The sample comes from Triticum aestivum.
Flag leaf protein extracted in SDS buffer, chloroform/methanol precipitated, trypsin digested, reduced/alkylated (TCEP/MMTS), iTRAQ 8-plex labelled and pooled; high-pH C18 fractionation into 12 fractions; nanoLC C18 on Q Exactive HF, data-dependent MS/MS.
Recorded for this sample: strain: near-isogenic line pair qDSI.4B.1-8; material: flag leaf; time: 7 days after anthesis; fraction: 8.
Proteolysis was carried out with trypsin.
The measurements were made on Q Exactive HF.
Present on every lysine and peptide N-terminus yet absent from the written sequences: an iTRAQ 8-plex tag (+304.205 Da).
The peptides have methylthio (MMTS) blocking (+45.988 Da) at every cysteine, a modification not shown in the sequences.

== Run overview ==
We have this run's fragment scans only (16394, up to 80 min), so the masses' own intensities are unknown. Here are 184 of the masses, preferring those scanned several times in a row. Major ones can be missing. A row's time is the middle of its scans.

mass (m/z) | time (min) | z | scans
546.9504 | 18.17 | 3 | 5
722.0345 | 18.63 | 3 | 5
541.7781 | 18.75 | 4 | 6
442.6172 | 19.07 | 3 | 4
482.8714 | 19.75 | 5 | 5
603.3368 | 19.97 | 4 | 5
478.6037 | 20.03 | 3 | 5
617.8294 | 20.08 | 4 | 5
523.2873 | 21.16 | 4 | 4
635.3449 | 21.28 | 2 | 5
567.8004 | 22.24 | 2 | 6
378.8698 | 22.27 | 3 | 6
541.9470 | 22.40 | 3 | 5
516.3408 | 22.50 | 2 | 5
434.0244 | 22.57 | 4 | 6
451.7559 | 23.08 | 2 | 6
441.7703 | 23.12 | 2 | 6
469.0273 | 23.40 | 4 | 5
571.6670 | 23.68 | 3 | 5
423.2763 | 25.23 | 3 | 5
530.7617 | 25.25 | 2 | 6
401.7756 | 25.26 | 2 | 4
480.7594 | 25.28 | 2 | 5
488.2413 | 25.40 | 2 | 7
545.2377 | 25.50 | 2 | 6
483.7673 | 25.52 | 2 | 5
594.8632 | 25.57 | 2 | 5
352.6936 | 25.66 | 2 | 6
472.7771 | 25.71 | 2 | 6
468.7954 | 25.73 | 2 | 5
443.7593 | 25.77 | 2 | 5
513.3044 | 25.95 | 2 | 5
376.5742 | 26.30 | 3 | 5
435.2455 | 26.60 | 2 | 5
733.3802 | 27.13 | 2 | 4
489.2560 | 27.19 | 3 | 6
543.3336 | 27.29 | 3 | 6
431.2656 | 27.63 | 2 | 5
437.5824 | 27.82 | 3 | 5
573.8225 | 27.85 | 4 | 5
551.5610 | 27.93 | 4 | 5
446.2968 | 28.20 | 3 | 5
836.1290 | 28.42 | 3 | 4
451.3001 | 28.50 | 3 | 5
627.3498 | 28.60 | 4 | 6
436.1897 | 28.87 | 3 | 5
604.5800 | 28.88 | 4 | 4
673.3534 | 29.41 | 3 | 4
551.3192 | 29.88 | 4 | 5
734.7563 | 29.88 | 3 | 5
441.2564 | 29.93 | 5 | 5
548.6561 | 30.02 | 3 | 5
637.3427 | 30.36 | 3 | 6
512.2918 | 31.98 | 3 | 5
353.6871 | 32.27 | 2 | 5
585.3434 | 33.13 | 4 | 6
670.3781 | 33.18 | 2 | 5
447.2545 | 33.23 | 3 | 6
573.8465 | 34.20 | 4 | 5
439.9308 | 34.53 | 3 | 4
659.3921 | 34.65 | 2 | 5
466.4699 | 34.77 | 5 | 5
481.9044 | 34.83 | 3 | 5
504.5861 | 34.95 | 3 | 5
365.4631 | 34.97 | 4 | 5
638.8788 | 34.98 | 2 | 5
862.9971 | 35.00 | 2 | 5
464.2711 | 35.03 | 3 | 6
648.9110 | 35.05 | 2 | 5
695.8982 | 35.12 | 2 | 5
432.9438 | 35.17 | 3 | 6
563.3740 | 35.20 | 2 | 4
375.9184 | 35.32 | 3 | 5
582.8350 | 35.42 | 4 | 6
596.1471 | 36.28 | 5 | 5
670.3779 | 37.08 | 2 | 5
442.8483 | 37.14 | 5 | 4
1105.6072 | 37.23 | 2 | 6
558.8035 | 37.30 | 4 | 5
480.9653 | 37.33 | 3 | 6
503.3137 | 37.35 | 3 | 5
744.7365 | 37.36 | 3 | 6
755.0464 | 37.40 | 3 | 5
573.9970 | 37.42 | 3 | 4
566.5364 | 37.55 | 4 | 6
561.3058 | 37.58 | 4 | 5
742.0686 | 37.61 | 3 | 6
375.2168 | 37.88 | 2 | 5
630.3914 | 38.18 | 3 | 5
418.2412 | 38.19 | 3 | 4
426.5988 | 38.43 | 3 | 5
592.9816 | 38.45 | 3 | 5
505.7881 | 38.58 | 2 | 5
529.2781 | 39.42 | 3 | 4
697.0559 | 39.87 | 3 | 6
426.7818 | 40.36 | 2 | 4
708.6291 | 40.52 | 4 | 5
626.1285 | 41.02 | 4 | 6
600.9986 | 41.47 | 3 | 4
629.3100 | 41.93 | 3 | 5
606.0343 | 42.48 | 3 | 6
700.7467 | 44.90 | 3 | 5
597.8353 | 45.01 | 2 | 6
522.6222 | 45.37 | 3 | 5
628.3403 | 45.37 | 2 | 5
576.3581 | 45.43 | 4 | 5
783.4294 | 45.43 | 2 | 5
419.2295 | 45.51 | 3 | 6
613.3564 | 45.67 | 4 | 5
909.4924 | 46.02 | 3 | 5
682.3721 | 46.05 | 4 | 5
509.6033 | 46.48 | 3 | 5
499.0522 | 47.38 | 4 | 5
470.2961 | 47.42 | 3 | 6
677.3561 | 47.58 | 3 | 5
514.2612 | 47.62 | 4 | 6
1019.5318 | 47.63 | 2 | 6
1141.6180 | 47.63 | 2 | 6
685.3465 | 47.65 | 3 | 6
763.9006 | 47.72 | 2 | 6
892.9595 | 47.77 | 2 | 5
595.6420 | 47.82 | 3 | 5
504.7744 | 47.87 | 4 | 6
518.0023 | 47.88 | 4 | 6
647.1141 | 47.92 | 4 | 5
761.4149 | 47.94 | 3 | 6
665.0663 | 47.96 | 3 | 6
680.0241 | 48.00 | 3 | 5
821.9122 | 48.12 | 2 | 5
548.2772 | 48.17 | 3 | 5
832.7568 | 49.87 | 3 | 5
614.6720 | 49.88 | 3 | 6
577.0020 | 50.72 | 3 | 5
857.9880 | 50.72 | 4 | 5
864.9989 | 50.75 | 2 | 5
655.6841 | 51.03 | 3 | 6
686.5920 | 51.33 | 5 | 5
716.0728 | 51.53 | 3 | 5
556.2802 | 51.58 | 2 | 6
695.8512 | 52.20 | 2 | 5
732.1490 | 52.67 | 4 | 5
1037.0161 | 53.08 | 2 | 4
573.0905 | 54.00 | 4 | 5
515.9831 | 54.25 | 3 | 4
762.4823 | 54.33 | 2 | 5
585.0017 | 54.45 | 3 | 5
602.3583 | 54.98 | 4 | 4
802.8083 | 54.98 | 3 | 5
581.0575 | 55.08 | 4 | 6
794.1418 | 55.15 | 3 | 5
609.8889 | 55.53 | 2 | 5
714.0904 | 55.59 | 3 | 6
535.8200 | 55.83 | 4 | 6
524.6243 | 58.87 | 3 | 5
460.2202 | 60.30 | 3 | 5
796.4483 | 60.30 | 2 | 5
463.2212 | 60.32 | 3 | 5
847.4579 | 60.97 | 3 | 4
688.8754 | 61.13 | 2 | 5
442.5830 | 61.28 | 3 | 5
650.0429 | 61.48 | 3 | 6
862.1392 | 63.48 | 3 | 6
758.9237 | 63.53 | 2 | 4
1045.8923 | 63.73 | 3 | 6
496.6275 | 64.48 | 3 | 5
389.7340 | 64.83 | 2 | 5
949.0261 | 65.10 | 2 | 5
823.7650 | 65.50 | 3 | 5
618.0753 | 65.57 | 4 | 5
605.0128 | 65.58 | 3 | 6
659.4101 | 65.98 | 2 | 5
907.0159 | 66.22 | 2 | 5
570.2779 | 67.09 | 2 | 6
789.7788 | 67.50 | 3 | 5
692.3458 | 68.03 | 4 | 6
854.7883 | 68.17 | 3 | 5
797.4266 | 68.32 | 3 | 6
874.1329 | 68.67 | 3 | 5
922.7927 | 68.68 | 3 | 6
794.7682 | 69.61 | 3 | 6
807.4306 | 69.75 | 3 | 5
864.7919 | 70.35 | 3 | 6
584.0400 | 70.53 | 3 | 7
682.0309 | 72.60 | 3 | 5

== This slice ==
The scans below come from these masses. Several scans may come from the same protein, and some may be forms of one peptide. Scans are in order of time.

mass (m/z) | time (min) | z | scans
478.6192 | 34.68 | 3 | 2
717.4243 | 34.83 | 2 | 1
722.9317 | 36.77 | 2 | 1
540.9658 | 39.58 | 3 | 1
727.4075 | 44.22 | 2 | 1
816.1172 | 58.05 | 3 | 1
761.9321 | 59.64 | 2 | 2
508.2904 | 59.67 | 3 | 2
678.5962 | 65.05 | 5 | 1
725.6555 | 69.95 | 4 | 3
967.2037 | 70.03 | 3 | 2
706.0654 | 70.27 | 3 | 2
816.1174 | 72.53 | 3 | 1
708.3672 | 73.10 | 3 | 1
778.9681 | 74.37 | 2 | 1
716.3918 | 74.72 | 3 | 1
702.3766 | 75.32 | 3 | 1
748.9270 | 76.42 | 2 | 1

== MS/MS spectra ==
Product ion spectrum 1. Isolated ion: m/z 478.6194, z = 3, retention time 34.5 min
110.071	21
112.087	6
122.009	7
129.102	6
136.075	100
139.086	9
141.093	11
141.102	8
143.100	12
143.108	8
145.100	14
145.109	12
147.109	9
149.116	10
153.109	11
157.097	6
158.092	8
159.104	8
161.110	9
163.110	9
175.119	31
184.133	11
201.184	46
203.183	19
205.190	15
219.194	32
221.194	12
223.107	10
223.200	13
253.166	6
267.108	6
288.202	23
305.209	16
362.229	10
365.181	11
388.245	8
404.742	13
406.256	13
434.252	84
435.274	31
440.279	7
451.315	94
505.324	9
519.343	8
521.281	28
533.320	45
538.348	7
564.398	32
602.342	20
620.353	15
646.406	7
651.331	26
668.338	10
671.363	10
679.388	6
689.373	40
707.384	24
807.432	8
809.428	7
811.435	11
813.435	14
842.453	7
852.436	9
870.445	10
Suggested sequence: EVSSYLK
ID confidence: almost certain
Competing matches: none close
Peak labels:
imm(Y) 136.075
y1 451.315
b1 434.252
b2 533.320
b4-H2O 689.373
y2 564.398
b4 707.384
b3-H2O 602.342
cleaved tag 305.209
b3 620.353
a1 406.256
b5 870.445
b5-H2O 852.436
a2 505.324
a5 842.453
a4 679.388

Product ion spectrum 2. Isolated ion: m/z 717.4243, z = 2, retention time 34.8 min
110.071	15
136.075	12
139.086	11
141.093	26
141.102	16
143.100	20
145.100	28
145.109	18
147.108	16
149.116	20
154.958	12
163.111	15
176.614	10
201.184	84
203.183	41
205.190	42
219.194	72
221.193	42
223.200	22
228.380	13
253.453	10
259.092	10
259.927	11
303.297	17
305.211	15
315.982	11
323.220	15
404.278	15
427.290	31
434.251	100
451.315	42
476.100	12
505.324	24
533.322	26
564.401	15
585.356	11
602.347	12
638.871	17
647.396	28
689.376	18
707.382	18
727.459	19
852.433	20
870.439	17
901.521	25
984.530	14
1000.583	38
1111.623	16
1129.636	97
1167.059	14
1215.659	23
The same neutral mass as scan 1, in a different charge state and at about the same time. The peaks in common include that scan's b1, b2, b4, b5, y1 and y2.
Suggested sequence: EVSSYLK
ID confidence: almost certain
Competing matches: none close
Peak labels:
b1 434.251
y1 451.315
y6 1000.583
b2 533.322
y5 901.521
a2 505.324
b5-H2O 852.433
y3 727.459
b4 707.382
b4-H2O 689.376
b5 870.439
cleaved tag 305.211
y2 564.401
imm(Y) 136.075

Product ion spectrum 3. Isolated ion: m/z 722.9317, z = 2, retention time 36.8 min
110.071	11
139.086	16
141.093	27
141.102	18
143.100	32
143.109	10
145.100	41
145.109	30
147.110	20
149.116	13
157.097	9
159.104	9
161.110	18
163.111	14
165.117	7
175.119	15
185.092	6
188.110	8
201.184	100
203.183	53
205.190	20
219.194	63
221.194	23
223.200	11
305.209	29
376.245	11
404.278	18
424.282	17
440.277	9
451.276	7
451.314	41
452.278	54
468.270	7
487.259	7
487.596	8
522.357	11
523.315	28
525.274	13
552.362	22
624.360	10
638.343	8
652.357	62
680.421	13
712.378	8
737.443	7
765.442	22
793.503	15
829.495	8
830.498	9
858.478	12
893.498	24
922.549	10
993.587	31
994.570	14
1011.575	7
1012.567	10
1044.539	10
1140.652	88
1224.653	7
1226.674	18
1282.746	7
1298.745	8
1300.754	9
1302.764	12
Suggested sequence: FAEIQTK
ID confidence: almost certain
Competing matches: none close
Peak labels:
b3 652.357
b1 452.278
y1 451.314
y6 993.587
cleaved tag 305.209
b2 523.315
b5 893.498
y2 552.362
b4 765.442
a1 424.282
y4 793.503
y3 680.421
a3 624.360
y5 922.549
a4 737.443

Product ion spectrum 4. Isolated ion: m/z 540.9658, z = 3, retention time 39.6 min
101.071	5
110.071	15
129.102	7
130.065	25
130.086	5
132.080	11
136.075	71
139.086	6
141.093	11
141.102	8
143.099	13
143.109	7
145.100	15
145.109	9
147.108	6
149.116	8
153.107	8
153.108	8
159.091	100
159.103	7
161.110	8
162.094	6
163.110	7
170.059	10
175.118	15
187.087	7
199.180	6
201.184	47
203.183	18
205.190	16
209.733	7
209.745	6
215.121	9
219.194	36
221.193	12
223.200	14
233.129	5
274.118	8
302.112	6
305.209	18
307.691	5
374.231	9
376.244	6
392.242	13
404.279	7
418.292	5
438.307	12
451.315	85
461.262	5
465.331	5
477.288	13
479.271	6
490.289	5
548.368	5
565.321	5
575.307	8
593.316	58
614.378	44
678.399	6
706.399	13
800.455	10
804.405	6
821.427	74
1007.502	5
Suggested sequence: SSNLDWYK
ID confidence: almost certain
Competing matches: none close
Peak labels:
imm(W) 159.091
y1 451.315
b5 821.427
imm(Y) 136.075
b3 593.316
y2 614.378
cleaved tag 305.209
b4 706.399
b1 392.242
y3 800.455
int(DW-CO) 274.118
b3-H2O 575.307
b5-NH3 804.405
b2 479.271
int(DW) 302.112
b2-H2O 461.262
b6 1007.502
a3 565.321
y2++ 307.691

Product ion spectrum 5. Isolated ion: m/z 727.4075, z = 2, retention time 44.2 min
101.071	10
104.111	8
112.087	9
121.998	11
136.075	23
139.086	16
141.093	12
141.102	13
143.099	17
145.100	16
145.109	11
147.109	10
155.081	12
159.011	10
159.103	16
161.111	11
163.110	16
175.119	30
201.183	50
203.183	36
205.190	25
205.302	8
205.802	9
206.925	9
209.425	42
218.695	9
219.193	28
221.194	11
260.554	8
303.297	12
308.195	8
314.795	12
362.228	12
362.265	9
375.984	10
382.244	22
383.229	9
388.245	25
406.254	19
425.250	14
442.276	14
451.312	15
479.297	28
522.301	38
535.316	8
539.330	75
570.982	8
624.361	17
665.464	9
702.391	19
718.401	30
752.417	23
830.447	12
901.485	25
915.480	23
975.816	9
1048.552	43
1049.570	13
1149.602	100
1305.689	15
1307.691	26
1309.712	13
Suggested sequence: TFAQYPPLGR
ID confidence: almost certain
Competing matches: none close
Peak labels:
y5 539.330
y9 1048.552
y5-NH3 522.301
parent-H2O++ 718.401
y1 175.119
y8 901.485
b4 752.417
b5 915.480
imm(Y) 136.075
y6 702.391
b1 406.254
b3 624.361
y4 442.276
y4-NH3 425.250
y7 830.447
imm(Q) 101.071
imm(R-NH3) 112.087
int(PPL) 308.195
b2-H2O 535.316

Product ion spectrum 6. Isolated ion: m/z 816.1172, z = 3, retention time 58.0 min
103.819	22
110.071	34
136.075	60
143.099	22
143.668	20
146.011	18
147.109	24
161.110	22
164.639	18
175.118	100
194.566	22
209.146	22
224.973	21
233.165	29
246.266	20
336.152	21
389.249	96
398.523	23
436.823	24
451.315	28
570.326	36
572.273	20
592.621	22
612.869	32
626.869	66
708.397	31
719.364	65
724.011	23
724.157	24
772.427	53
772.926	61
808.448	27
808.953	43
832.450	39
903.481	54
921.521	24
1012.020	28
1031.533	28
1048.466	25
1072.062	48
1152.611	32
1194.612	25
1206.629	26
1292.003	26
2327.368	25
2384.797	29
Suggested sequence: FLRPYGTIYQAINTDTLR
ID confidence: almost certain
Competing matches: none close
Peak labels:
y1 175.118
y3 389.249
b8++ 626.869
y6 719.364
b10++ isotope 772.926
imm(Y) 136.075
y8 903.481
b10++ 772.427
y7 832.450
b7++ 570.326
b9++ 708.397
y9 1031.533
y10 1194.612
b13++ 921.521

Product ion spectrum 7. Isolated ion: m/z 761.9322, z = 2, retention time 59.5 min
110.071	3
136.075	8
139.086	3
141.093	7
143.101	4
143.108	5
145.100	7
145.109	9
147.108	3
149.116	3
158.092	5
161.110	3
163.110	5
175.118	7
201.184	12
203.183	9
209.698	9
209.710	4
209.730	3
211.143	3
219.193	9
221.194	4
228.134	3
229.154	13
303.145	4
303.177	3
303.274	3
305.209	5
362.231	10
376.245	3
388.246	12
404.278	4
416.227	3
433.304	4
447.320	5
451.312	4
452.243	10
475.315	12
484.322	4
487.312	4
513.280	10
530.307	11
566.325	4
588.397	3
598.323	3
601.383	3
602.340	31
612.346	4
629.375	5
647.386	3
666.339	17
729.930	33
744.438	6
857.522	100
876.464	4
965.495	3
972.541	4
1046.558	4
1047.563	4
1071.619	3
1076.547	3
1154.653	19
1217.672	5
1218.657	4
Suggested sequence: M[+15.9949]VDPLYRVPL
ID confidence: almost certain
Competing matches: none close
Peak labels:
y7 857.522
parent-CH4SO++ 729.930
b3-CH4SO 602.340
b3 666.339
y2 229.154
int(PLYR) 530.307
b1 452.243
imm(Y) 136.075
cleaved tag 305.209
int(PLYRV) 629.375
y4 484.322
y8 972.541
y9 1071.619
y2-H2O 211.143
b7++ 598.323
y5 647.386

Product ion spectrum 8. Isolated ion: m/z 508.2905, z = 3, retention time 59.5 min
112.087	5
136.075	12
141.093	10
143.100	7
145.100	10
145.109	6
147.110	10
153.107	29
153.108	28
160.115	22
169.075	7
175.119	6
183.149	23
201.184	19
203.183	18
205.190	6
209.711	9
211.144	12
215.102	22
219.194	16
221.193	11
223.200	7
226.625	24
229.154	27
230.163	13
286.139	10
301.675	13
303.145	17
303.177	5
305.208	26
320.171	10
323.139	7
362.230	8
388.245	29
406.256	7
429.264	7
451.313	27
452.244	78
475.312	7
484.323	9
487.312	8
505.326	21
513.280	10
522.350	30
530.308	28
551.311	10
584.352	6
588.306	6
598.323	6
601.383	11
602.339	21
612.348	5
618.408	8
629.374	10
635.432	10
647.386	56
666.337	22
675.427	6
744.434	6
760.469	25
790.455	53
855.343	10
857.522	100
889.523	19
Same neutral mass as scan 7, in a different charge state and at about the same time. Recurring here: that scan's b1, b3, b7++, y2, y4, y5 and y7.
Suggested sequence: M[+15.9949]VDPLYRVPL
ID confidence: almost certain
Competing matches: none close
Peak labels:
y7 857.522
b1 452.244
y5 647.386
int(PLYR) 530.308
y2 229.154
y6 760.469
b3 666.337
b3-CH4SO 602.339
y2-H2O 211.144
imm(Y) 136.075
int(PLYRV) 629.374
b2 551.311
y4 484.323
y7++ 429.264
b7++ 598.323
imm(R-NH3) 112.087

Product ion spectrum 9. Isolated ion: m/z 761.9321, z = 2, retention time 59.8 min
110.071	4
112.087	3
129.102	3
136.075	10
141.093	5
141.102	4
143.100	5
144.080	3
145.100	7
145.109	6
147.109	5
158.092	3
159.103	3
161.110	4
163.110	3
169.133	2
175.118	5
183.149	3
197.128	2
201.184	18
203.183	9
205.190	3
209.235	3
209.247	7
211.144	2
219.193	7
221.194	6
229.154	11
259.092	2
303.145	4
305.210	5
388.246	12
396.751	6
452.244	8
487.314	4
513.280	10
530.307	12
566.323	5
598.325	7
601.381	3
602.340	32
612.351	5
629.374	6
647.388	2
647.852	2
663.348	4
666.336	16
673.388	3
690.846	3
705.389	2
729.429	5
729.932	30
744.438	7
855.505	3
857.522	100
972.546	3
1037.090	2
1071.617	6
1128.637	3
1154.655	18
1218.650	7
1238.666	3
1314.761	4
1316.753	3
Same neutral mass as scan 8, at another charge and at about the same time. The peaks in common include that scan's b1, b3, b7++, y2, y5 and y7.
Suggested sequence: M[+15.9949]VDPLYRVPL
ID confidence: almost certain
Competing matches: none close
Peak labels:
y7 857.522
b3-CH4SO 602.340
parent-CH4SO++ 729.932
b3 666.336
int(PLYR) 530.307
y2 229.154
imm(Y) 136.075
b1 452.244
b7++ 598.325
y9 1071.617
int(PLYRV) 629.374
cleaved tag 305.210
b2-CH4SO 487.314
y8 972.546
imm(R-NH3) 112.087
y2-H2O 211.144
y5 647.388
b8++ 647.852

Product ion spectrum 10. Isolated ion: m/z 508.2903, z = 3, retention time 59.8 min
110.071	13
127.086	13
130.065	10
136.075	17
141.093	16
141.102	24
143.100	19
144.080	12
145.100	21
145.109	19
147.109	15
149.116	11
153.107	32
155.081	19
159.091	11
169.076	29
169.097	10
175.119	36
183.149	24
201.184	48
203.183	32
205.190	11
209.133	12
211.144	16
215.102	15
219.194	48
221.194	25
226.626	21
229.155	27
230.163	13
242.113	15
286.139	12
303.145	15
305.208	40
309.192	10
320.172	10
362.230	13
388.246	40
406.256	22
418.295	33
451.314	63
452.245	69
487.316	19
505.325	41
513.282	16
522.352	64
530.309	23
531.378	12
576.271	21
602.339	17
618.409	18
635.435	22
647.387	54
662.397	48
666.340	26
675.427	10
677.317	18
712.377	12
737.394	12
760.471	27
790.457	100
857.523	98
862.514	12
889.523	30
Same neutral mass as scan 9, in a different charge state and at about the same time. The peaks in common include scan 9's b1, b3, y2, y5 and y7.
Suggested sequence: M[+15.9949]VDPLYRVPL
ID confidence: almost certain
Competing matches: none close
Peak labels:
y7 857.523
b1 452.245
y5 647.387
y6 760.471
y2 229.155
b3 666.340
b2-CH4SO 487.316
imm(Y) 136.075
y2-H2O 211.144

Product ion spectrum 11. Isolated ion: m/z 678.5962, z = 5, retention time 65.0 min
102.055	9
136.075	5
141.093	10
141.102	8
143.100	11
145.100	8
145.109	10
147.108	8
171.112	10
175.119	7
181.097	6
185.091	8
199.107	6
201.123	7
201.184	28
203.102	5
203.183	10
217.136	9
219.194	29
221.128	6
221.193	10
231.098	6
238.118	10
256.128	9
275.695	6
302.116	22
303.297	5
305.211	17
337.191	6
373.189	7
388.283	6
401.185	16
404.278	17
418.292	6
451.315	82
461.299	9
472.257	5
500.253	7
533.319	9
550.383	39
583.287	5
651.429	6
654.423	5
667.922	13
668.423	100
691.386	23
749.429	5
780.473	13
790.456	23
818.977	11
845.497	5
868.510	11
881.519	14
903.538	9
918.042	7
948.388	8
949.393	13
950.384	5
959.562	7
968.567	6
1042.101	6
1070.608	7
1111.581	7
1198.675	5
Suggested sequence: VETGVIKPGM[+15.9949]VVTFGPTGLTTEVK
ID confidence: highly likely
Competing matches: none close
Peak labels:
b7++ 668.423
y1 451.315
y2 550.383
b4 691.386
b5 790.456
int(PGM[+15.9949]) 302.116
b1 404.278
cleaved tag 305.211
int(PGM[+15.9949]V) 401.185
y5 881.519
y4 780.473
b11++ 868.510
b10++ 818.977
int(GPT-H2O) 238.118
int(GL) 171.112
b6 903.538
imm(E) 102.055
int(GPT) 256.128
b2 533.319
int(TT-H2O) 185.091
int(PGM[+15.9949]VV) 500.253
b13-H2O++ 959.562
b15++ 1070.608
b12++ 918.042
int(VT) 201.123
y2++ 275.695
int(PT-H2O) 181.097
b13++ 968.567
int(PT) 199.107
int(ET) 231.098
b14++ 1042.101
int(TT) 203.102

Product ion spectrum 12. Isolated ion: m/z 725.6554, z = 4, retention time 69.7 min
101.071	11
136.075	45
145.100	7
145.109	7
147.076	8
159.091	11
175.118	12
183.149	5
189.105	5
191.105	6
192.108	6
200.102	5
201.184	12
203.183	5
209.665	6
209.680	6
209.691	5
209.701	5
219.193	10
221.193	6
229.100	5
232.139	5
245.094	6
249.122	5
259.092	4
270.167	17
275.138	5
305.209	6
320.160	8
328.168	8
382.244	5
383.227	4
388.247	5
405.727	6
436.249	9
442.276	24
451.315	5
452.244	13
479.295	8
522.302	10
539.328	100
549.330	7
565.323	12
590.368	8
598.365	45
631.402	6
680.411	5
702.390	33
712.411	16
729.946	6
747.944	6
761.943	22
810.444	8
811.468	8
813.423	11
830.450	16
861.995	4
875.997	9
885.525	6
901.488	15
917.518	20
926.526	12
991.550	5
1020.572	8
Against scan 5, this peptide measures about 1445.79 Da heavier. The peaks in common include that scan's y1, y4, y5, y6, y7 and y8.
Suggested sequence: M[+15.9949]IPTKPMVVETFAQYPPLGR
ID confidence: highly likely
Competing matches: none close
Peak labels:
y5 539.328
imm(Y) 136.075
b5++ 598.365
y6 702.390
y4 442.276
b8++ 761.943
b11-H2O++ 917.518
y5++ 270.167
y7 830.450
b7++ 712.411
y8 901.488
b1 452.244
y1 175.118
b2 565.323
b11++ 926.526
imm(Q) 101.071
y7-NH3 813.423
y5-NH3 522.302
b10++ 875.997
int(PMV) 328.168
b9++ 811.468
int(TFA) 320.160
cleaved tag 305.209
int(PTK) 631.402
y2 232.139
int(PM) 229.100
int(AQ) 200.102
b12-NH3++ 991.550
int(TF) 249.122

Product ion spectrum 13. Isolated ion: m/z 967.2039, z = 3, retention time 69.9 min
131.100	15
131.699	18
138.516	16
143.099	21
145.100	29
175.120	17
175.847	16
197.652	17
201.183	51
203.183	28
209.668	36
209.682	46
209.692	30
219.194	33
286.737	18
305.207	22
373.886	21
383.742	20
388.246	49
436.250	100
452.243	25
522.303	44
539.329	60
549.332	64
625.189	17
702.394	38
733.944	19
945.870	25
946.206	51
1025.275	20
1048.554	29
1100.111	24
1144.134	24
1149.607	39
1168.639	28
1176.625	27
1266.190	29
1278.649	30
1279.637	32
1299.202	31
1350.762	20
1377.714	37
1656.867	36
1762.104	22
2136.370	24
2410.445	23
The same neutral mass as scan 12, in a different charge state and at about the same time. A modification may sit on another residue here, which would move the fragments between the two sites. Shared peaks include that scan's y1, y5 and y6.
Suggested sequence: MIPTKPM[+15.9949]VVETFAQYPPLGR
ID confidence: highly likely
Competing matches: none close
Peak labels:
b1 436.250
b2 549.332
y5 539.329
parent-CH4SO+++ isotope 946.206
y5-NH3 522.303
y10 1149.607
y6 702.394
y12 1377.714
y15-CH4SO 1656.867
y11 1278.649
y9 1048.554
parent-CH4SO+++ 945.870
y1 175.120

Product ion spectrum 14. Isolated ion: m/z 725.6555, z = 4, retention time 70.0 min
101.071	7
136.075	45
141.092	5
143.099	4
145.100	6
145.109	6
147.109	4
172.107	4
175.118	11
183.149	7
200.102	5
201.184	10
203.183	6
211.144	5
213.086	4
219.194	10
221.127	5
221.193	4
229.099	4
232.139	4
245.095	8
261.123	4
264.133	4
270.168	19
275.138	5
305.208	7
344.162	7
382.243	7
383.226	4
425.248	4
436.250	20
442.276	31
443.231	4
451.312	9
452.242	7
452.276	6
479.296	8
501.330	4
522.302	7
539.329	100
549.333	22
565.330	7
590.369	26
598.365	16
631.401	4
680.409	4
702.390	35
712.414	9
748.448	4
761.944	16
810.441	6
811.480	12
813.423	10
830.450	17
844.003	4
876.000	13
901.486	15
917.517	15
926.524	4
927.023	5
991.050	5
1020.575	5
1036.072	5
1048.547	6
Same precursor as scan 12 and at about the same time. A modification may sit on another residue here, which would move the fragments between the two sites. Recurring here: scan 12's y1, y2, y4, y5, y5++, y6, y7 and y8.
Suggested sequence: MIPTKPM[+15.9949]VVETFAQYPPLGR
ID confidence: highly likely
Competing matches: none close
Peak labels:
y5 539.329
imm(Y) 136.075
y6 702.390
y4 442.276
b5++ 590.369
b2 549.333
b1 436.250
y5++ 270.168
y7 830.450
b8++ 761.944
y8 901.486
b11-H2O++ 917.517
b10++ 876.000
b9++ 811.480
y1 175.118
y7-NH3 813.423
b7++ 712.414
int(PM[+15.9949]) 245.095
int(PM[+15.9949]V) 344.162
y5-NH3 522.302
imm(Q) 101.071
int(IP-CO) 183.149
y9 1048.547
int(AQ) 200.102
int(IP) 211.144
b11++ isotope 927.023
b12-H2O++ 991.050
y2 232.139
int(AQ-CO) 172.107
int(PTK) 631.401
int(YP) 261.123
y4-NH3 425.248
int(PM[+15.9949]VV) 443.231
b11++ 926.524

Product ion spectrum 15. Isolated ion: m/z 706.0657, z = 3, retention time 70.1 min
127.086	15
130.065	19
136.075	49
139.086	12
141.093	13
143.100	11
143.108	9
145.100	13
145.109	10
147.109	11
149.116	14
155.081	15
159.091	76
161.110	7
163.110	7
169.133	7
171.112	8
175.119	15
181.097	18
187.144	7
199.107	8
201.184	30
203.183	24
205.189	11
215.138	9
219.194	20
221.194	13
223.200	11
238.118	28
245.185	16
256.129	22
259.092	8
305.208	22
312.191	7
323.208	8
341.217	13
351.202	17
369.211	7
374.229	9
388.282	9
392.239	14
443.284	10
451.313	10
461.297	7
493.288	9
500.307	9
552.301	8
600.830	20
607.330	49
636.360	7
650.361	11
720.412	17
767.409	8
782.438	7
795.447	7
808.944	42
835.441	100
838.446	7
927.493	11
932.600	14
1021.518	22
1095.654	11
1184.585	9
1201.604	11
Suggested sequence: STNLDWYKGPTLL
ID confidence: almost certain
Competing matches: none close
Peak labels:
b5 835.441
imm(W) 159.091
imm(Y) 136.075
b3 607.330
b8++ 808.944
int(GPT-H2O) 238.118
cleaved tag 305.208
int(GPT) 256.129
b6 1021.518
int(PT-H2O) 181.097
b4 720.412
y2 245.185
int(GP) 155.081
int(GP-CO) 127.086
b1 392.239
y6 932.600
b11-H2O++ 927.493
y7 1095.654
y4 443.284
b2 493.288
b7 1184.585
int(TL) 215.138
y5 500.307
int(PT-CO) 171.112
int(PT) 199.107
int(GPTL) 369.211
int(PTL) 312.191
int(TL-CO) 187.144

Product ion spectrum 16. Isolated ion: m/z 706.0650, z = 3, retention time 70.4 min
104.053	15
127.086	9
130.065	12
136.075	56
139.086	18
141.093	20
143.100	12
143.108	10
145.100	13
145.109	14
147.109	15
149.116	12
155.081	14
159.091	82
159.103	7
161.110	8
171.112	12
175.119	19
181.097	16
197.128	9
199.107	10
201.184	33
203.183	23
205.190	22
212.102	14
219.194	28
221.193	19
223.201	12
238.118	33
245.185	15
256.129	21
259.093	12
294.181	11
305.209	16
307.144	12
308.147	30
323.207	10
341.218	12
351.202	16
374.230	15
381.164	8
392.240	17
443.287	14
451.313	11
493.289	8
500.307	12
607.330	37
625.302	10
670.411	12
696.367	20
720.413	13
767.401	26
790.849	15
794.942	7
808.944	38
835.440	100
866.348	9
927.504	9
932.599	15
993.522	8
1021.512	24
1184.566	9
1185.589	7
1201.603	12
The same precursor as scan 15 and at about the same time. The peaks in common include that scan's b5, b6, b7, b8++, y2, y4, y5 and y6.
Suggested sequence: STNLDWYKGPTLL
ID confidence: almost certain
Competing matches: none close
Peak labels:
b5 835.440
imm(W) 159.091
imm(Y) 136.075
b8++ 808.944
b3 607.330
int(GPT-H2O) 238.118
b6 1021.512
int(GPT) 256.129
b1 392.240
cleaved tag 305.209
y2 245.185
y6 932.599
y4 443.287
b4 720.413
y5 500.307
b7 1184.566
b11-H2O++ 927.504
b2 493.289
a6 993.522

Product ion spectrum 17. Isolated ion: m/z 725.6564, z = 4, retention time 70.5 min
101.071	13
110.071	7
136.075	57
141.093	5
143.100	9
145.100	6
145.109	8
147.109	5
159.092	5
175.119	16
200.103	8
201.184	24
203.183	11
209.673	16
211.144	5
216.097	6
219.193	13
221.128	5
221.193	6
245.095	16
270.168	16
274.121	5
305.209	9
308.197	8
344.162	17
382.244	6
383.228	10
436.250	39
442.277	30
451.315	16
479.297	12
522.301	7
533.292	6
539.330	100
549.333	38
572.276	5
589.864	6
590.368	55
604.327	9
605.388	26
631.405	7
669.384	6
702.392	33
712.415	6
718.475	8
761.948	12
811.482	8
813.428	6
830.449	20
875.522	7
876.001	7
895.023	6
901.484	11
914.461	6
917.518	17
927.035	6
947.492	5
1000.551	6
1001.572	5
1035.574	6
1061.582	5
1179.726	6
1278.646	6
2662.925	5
Same precursor as scan 14. Recurring here: that scan's b10++, y1, y4, y5, y5++, y6, y7 and y8.
Suggested sequence: MIPTKPM[+15.9949]VVETFAQYPPLGR
ID confidence: almost certain
Competing matches: none close
Peak labels:
y5 539.330
imm(Y) 136.075
b5++ 590.368
b1 436.250
b2 549.333
y6 702.392
y4 442.277
y7 830.449
int(PM[+15.9949]V) 344.162
b11-H2O++ 917.518
y5++ 270.168
int(PM[+15.9949]) 245.095
y1 175.119
imm(Q) 101.071
b8++ 761.948
y8 901.484
cleaved tag 305.209
b9++ 811.482
int(PPL) 308.197
int(AQ) 200.103
y5-NH3 522.301
int(PTK) 631.405
b10++ 876.001
b7++ 712.415
y7-NH3 813.428
b5 1179.726
y11 1278.646
b13++ 1035.574
int(IP) 211.144
int(PM[+15.9949]VVE) 572.276

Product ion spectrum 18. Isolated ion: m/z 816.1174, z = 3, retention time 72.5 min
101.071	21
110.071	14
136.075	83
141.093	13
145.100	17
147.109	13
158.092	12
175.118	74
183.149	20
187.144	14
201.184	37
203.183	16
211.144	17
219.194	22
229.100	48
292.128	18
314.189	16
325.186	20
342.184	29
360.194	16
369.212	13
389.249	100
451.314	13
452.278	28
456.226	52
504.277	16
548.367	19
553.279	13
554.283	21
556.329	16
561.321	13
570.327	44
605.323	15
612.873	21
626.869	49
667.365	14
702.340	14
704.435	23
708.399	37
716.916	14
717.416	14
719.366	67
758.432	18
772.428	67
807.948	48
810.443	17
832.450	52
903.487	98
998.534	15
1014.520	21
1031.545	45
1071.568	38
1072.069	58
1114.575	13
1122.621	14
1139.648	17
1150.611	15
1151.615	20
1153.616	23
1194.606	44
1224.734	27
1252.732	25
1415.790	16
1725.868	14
The same precursor as scan 6, but 14 min later. Shared peaks include scan 6's b10++, y1, y3, y6, y7, y8, y9 and y10.
Suggested sequence: FLRPYGTIYQAINTDTLR
ID confidence: almost certain
Competing matches: none close
Peak labels:
y3 389.249
y8 903.487
imm(Y) 136.075
y1 175.118
b10++ 772.428
y6 719.366
b16-NH3++ isotope 1072.069
y7 832.450
b8++ 626.869
b11++ 807.948
y9 1031.545
b7++ 570.327
y10 1194.606
b16-NH3++ 1071.568
b9++ 708.399
b1 452.278
a8 1224.734
b8 1252.732
b3-NH3 704.435
imm(Q) 101.071
y9-NH3 1014.520
int(YQ) 292.128
parent-NH3+++ 810.443
b7 1139.648
b9 1415.790
y4 504.277
y5 605.323
y6-NH3 702.340
y15 1725.868
b7-NH3 1122.621
b7-H2O++ 561.321
y1-NH3 158.092

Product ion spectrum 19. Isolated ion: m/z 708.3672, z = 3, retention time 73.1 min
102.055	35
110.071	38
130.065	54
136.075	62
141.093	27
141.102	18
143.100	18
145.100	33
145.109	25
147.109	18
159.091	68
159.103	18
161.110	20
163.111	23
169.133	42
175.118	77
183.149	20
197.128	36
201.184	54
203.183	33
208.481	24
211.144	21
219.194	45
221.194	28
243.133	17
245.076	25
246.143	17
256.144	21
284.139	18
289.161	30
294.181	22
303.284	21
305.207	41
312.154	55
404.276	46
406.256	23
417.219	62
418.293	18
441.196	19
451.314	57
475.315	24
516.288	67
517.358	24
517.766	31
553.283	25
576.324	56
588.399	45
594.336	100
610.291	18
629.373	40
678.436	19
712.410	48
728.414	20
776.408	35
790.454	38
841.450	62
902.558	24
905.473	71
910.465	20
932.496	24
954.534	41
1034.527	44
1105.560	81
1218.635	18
Suggested sequence: TSTPVDEALEM[+15.9949]LVQNR
ID confidence: almost certain
Competing matches: none close
Peak labels:
b3 594.336
b8 1105.560
y1 175.118
b6 905.473
y4 516.288
y3 417.219
y7-CH4SO 841.450
b3-H2O 576.324
int(PVD) 312.154
y6-CH4SO 712.410
b7 1034.527
y8-CH4SO 954.534
y5 629.373
b5 790.454
imm(E) 102.055
y6 776.408
y2 289.161
b1 406.256
int(PVDE) 441.196
b9 1218.635

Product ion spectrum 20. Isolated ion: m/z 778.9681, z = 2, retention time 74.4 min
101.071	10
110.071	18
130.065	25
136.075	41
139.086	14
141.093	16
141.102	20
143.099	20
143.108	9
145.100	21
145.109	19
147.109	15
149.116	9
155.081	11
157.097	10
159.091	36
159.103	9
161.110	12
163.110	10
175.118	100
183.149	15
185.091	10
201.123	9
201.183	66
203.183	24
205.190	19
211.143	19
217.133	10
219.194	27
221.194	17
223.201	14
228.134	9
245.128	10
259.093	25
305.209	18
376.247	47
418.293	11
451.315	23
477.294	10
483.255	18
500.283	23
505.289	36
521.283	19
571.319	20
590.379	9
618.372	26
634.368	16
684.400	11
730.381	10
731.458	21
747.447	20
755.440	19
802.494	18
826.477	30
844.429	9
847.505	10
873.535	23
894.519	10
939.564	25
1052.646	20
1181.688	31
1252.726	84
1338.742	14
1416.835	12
Suggested sequence: AELLAAIAPLDR
ID confidence: almost certain
Competing matches: none close
Peak labels:
y1 175.118
b1 376.247
b2 505.289
y11 1181.688
y8 826.477
b3 618.372
y9 939.564
y4 500.283
b6 873.535
b4 731.458
y5 571.319
y10 1052.646
y7 755.440
b5 802.494
cleaved tag 305.209
y4-NH3 483.255
y6 684.400
a2 477.294
a3 590.379

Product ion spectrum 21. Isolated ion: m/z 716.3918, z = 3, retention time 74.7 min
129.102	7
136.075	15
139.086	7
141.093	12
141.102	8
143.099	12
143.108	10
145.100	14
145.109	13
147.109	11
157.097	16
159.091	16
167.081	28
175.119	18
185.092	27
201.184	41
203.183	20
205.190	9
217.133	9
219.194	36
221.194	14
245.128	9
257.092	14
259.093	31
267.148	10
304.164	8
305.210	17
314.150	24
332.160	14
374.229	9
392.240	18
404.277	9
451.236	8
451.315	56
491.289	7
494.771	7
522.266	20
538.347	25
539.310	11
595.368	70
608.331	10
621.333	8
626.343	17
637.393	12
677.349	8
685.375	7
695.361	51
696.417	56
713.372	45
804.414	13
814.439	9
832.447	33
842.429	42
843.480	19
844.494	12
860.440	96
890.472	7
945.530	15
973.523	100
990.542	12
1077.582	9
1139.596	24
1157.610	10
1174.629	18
Suggested sequence: SFSSFLPSFFTGSK
ID confidence: almost certain
Competing matches: none close
Peak labels:
b6 973.523
b5 860.440
y3 595.368
y4 696.417
y1 451.315
b4-H2O 695.361
b4 713.372
b5-H2O 842.429
a5 832.447
int(PS-H2O) 167.081
int(PS) 185.092
y2 538.347
int(PSF-H2O) 314.150
b8-H2O 1139.596
y5 843.480
y8 1174.629
b1 392.240
cleaved tag 305.210
b3 626.343
int(PS-CO) 157.097
a6 945.530
int(PSF) 332.160
y6 990.542
b2 539.310
b8 1157.610
b3-H2O 608.331
y7 1077.582
a4 685.375

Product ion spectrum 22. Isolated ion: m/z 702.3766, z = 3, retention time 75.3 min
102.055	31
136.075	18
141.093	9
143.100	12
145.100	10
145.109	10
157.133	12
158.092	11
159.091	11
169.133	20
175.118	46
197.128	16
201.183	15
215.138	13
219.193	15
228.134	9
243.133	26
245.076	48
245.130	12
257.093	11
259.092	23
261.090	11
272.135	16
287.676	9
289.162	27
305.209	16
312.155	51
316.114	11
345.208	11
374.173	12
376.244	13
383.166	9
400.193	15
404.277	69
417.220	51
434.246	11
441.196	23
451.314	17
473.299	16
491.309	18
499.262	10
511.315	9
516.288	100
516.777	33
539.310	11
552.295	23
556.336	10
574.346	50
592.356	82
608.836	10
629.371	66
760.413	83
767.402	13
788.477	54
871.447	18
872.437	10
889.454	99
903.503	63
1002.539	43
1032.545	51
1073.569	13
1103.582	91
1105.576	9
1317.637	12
Suggested sequence: VSTPVDEALEMLVQNR
ID confidence: almost certain
Competing matches: none close
Peak labels:
y4 516.288
y7 889.454
b8 1103.582
y6 760.413
b3 592.356
b1 404.277
y5 629.371
b6 903.503
b5 788.477
int(PVD) 312.155
b7 1032.545
y3 417.220
b3-H2O 574.346
int(DE) 245.076
y1 175.118
y8 1002.539
imm(E) 102.055
y2 289.162
int(LE) 243.133
int(PVDE) 441.196
int(PV-CO) 169.133
b2 491.309
y7-H2O 871.447
y2-NH3 272.135
int(PV) 197.128
cleaved tag 305.209
b2-H2O 473.299
y3-NH3 400.193
int(LE-CO) 215.138
y9 1073.569
y11 1317.637
int(LEM) 374.173
int(ML) 245.130
int(EM) 261.090
y1-NH3 158.092
int(DEA) 316.114
y7-NH3 872.437
y4-NH3 499.262
int(VQ) 228.134

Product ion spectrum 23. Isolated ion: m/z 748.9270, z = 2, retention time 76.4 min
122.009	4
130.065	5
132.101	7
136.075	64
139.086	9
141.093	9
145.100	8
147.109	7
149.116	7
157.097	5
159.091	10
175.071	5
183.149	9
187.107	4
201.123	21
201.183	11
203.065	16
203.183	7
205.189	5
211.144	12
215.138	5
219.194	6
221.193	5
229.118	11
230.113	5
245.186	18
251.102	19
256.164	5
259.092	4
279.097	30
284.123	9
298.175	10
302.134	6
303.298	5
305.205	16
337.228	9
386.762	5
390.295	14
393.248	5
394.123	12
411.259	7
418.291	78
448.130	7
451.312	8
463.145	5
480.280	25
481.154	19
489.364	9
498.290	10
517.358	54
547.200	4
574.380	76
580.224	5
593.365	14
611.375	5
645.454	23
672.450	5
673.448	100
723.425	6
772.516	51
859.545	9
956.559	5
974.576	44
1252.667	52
Suggested sequence: LVGVVSDYDLL
ID confidence: almost certain
Competing matches: none close
Peak labels:
b4 673.448
b1 418.291
b3 574.380
imm(Y) 136.075
b2 517.358
b9 1252.667
b5 772.516
b7 974.576
int(DY) 279.097
a4 645.454
int(DL-CO) 201.123
int(DY-CO) 251.102
int(SDYD) 481.154
y2 245.186
int(SD) 203.065
a1 390.295
int(DYD) 394.123
int(DL) 229.118
b6 859.545
int(VSD-H2O) 284.123
a2 489.364
y1 132.101
int(VSD) 302.134
int(VG) 157.097
b7-H2O 956.559
int(VGV) 256.164
int(SD-CO) 175.071
int(VS) 187.107

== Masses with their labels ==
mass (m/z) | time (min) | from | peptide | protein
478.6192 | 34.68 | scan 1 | EVSSYLK | TEF1
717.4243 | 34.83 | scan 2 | EVSSYLK | TEF1
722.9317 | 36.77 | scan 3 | FAEIQTK | a variant or close relative of TEF1
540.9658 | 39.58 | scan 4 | SSNLDWYK | a variant or close relative of TEF1
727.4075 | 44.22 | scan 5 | TFAQYPPLGR | a variant or close relative of TEF1
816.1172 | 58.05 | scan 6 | FLRPYGTIYQAINTDTLR | Plastid lipid-associated protein/fibrillin conserved domain-containing protein (A0A9R1GSC0)
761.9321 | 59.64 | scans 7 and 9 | M[+15.9949]VDPLYRVPL | Plastid lipid-associated protein/fibrillin conserved domain-containing protein (A0A9R1GSC0)
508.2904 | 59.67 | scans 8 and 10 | M[+15.9949]VDPLYRVPL | Plastid lipid-associated protein/fibrillin conserved domain-containing protein (A0A9R1GSC0)
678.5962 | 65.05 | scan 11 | VETGVIKPGM[+15.9949]VVTFGPTGLTTEVK | TEF1
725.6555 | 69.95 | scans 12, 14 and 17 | MIPTKPM[+15.9949]VVETFAQYPPLGR | a variant or close relative of TEF1
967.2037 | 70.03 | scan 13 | MIPTKPM[+15.9949]VVETFAQYPPLGR | a variant or close relative of TEF1
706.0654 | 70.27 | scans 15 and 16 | STNLDWYKGPTLL | TEF1
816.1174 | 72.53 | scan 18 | FLRPYGTIYQAINTDTLR | Plastid lipid-associated protein/fibrillin conserved domain-containing protein (A0A9R1GSC0)
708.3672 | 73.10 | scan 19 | TSTPVDEALEM[+15.9949]LVQNR | a variant or close relative of CBS domain-containing protein (A0A3B6LKP5)
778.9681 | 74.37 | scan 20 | AELLAAIAPLDR | a variant or close relative of Plastid lipid-associated protein/fibrillin conserved domain-containing protein (A0A9R1GSC0)
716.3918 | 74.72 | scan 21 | SFSSFLPSFFTGSK | Plastid lipid-associated protein/fibrillin conserved domain-containing protein (A0A9R1GSC0)
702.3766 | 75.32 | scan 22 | VSTPVDEALEMLVQNR | CBS domain-containing protein (A0A3B6LKP5)
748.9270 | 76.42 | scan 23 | LVGVVSDYDLL | CBS domain-containing protein (A0A3B6LKP5)

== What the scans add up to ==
- Scans 1, 2, 3, 4, 5, 11, 12, 13, 14, 15, 16 and 17: 7 peptides of Elongation factor 1-alpha (TEF1, Q03033) or of its close relatives.
- Scans 6, 7, 8, 9, 10, 18, 20 and 21: 4 peptides of Plastid lipid-associated protein/fibrillin conserved domain-containing protein (CFC21_060352, A0A9R1GSC0) or of its close relatives.
- Scans 19, 22 and 23: 3 peptides of CBS domain-containing protein (LOC123120699, A0A3B6LKP5) or of its close relatives.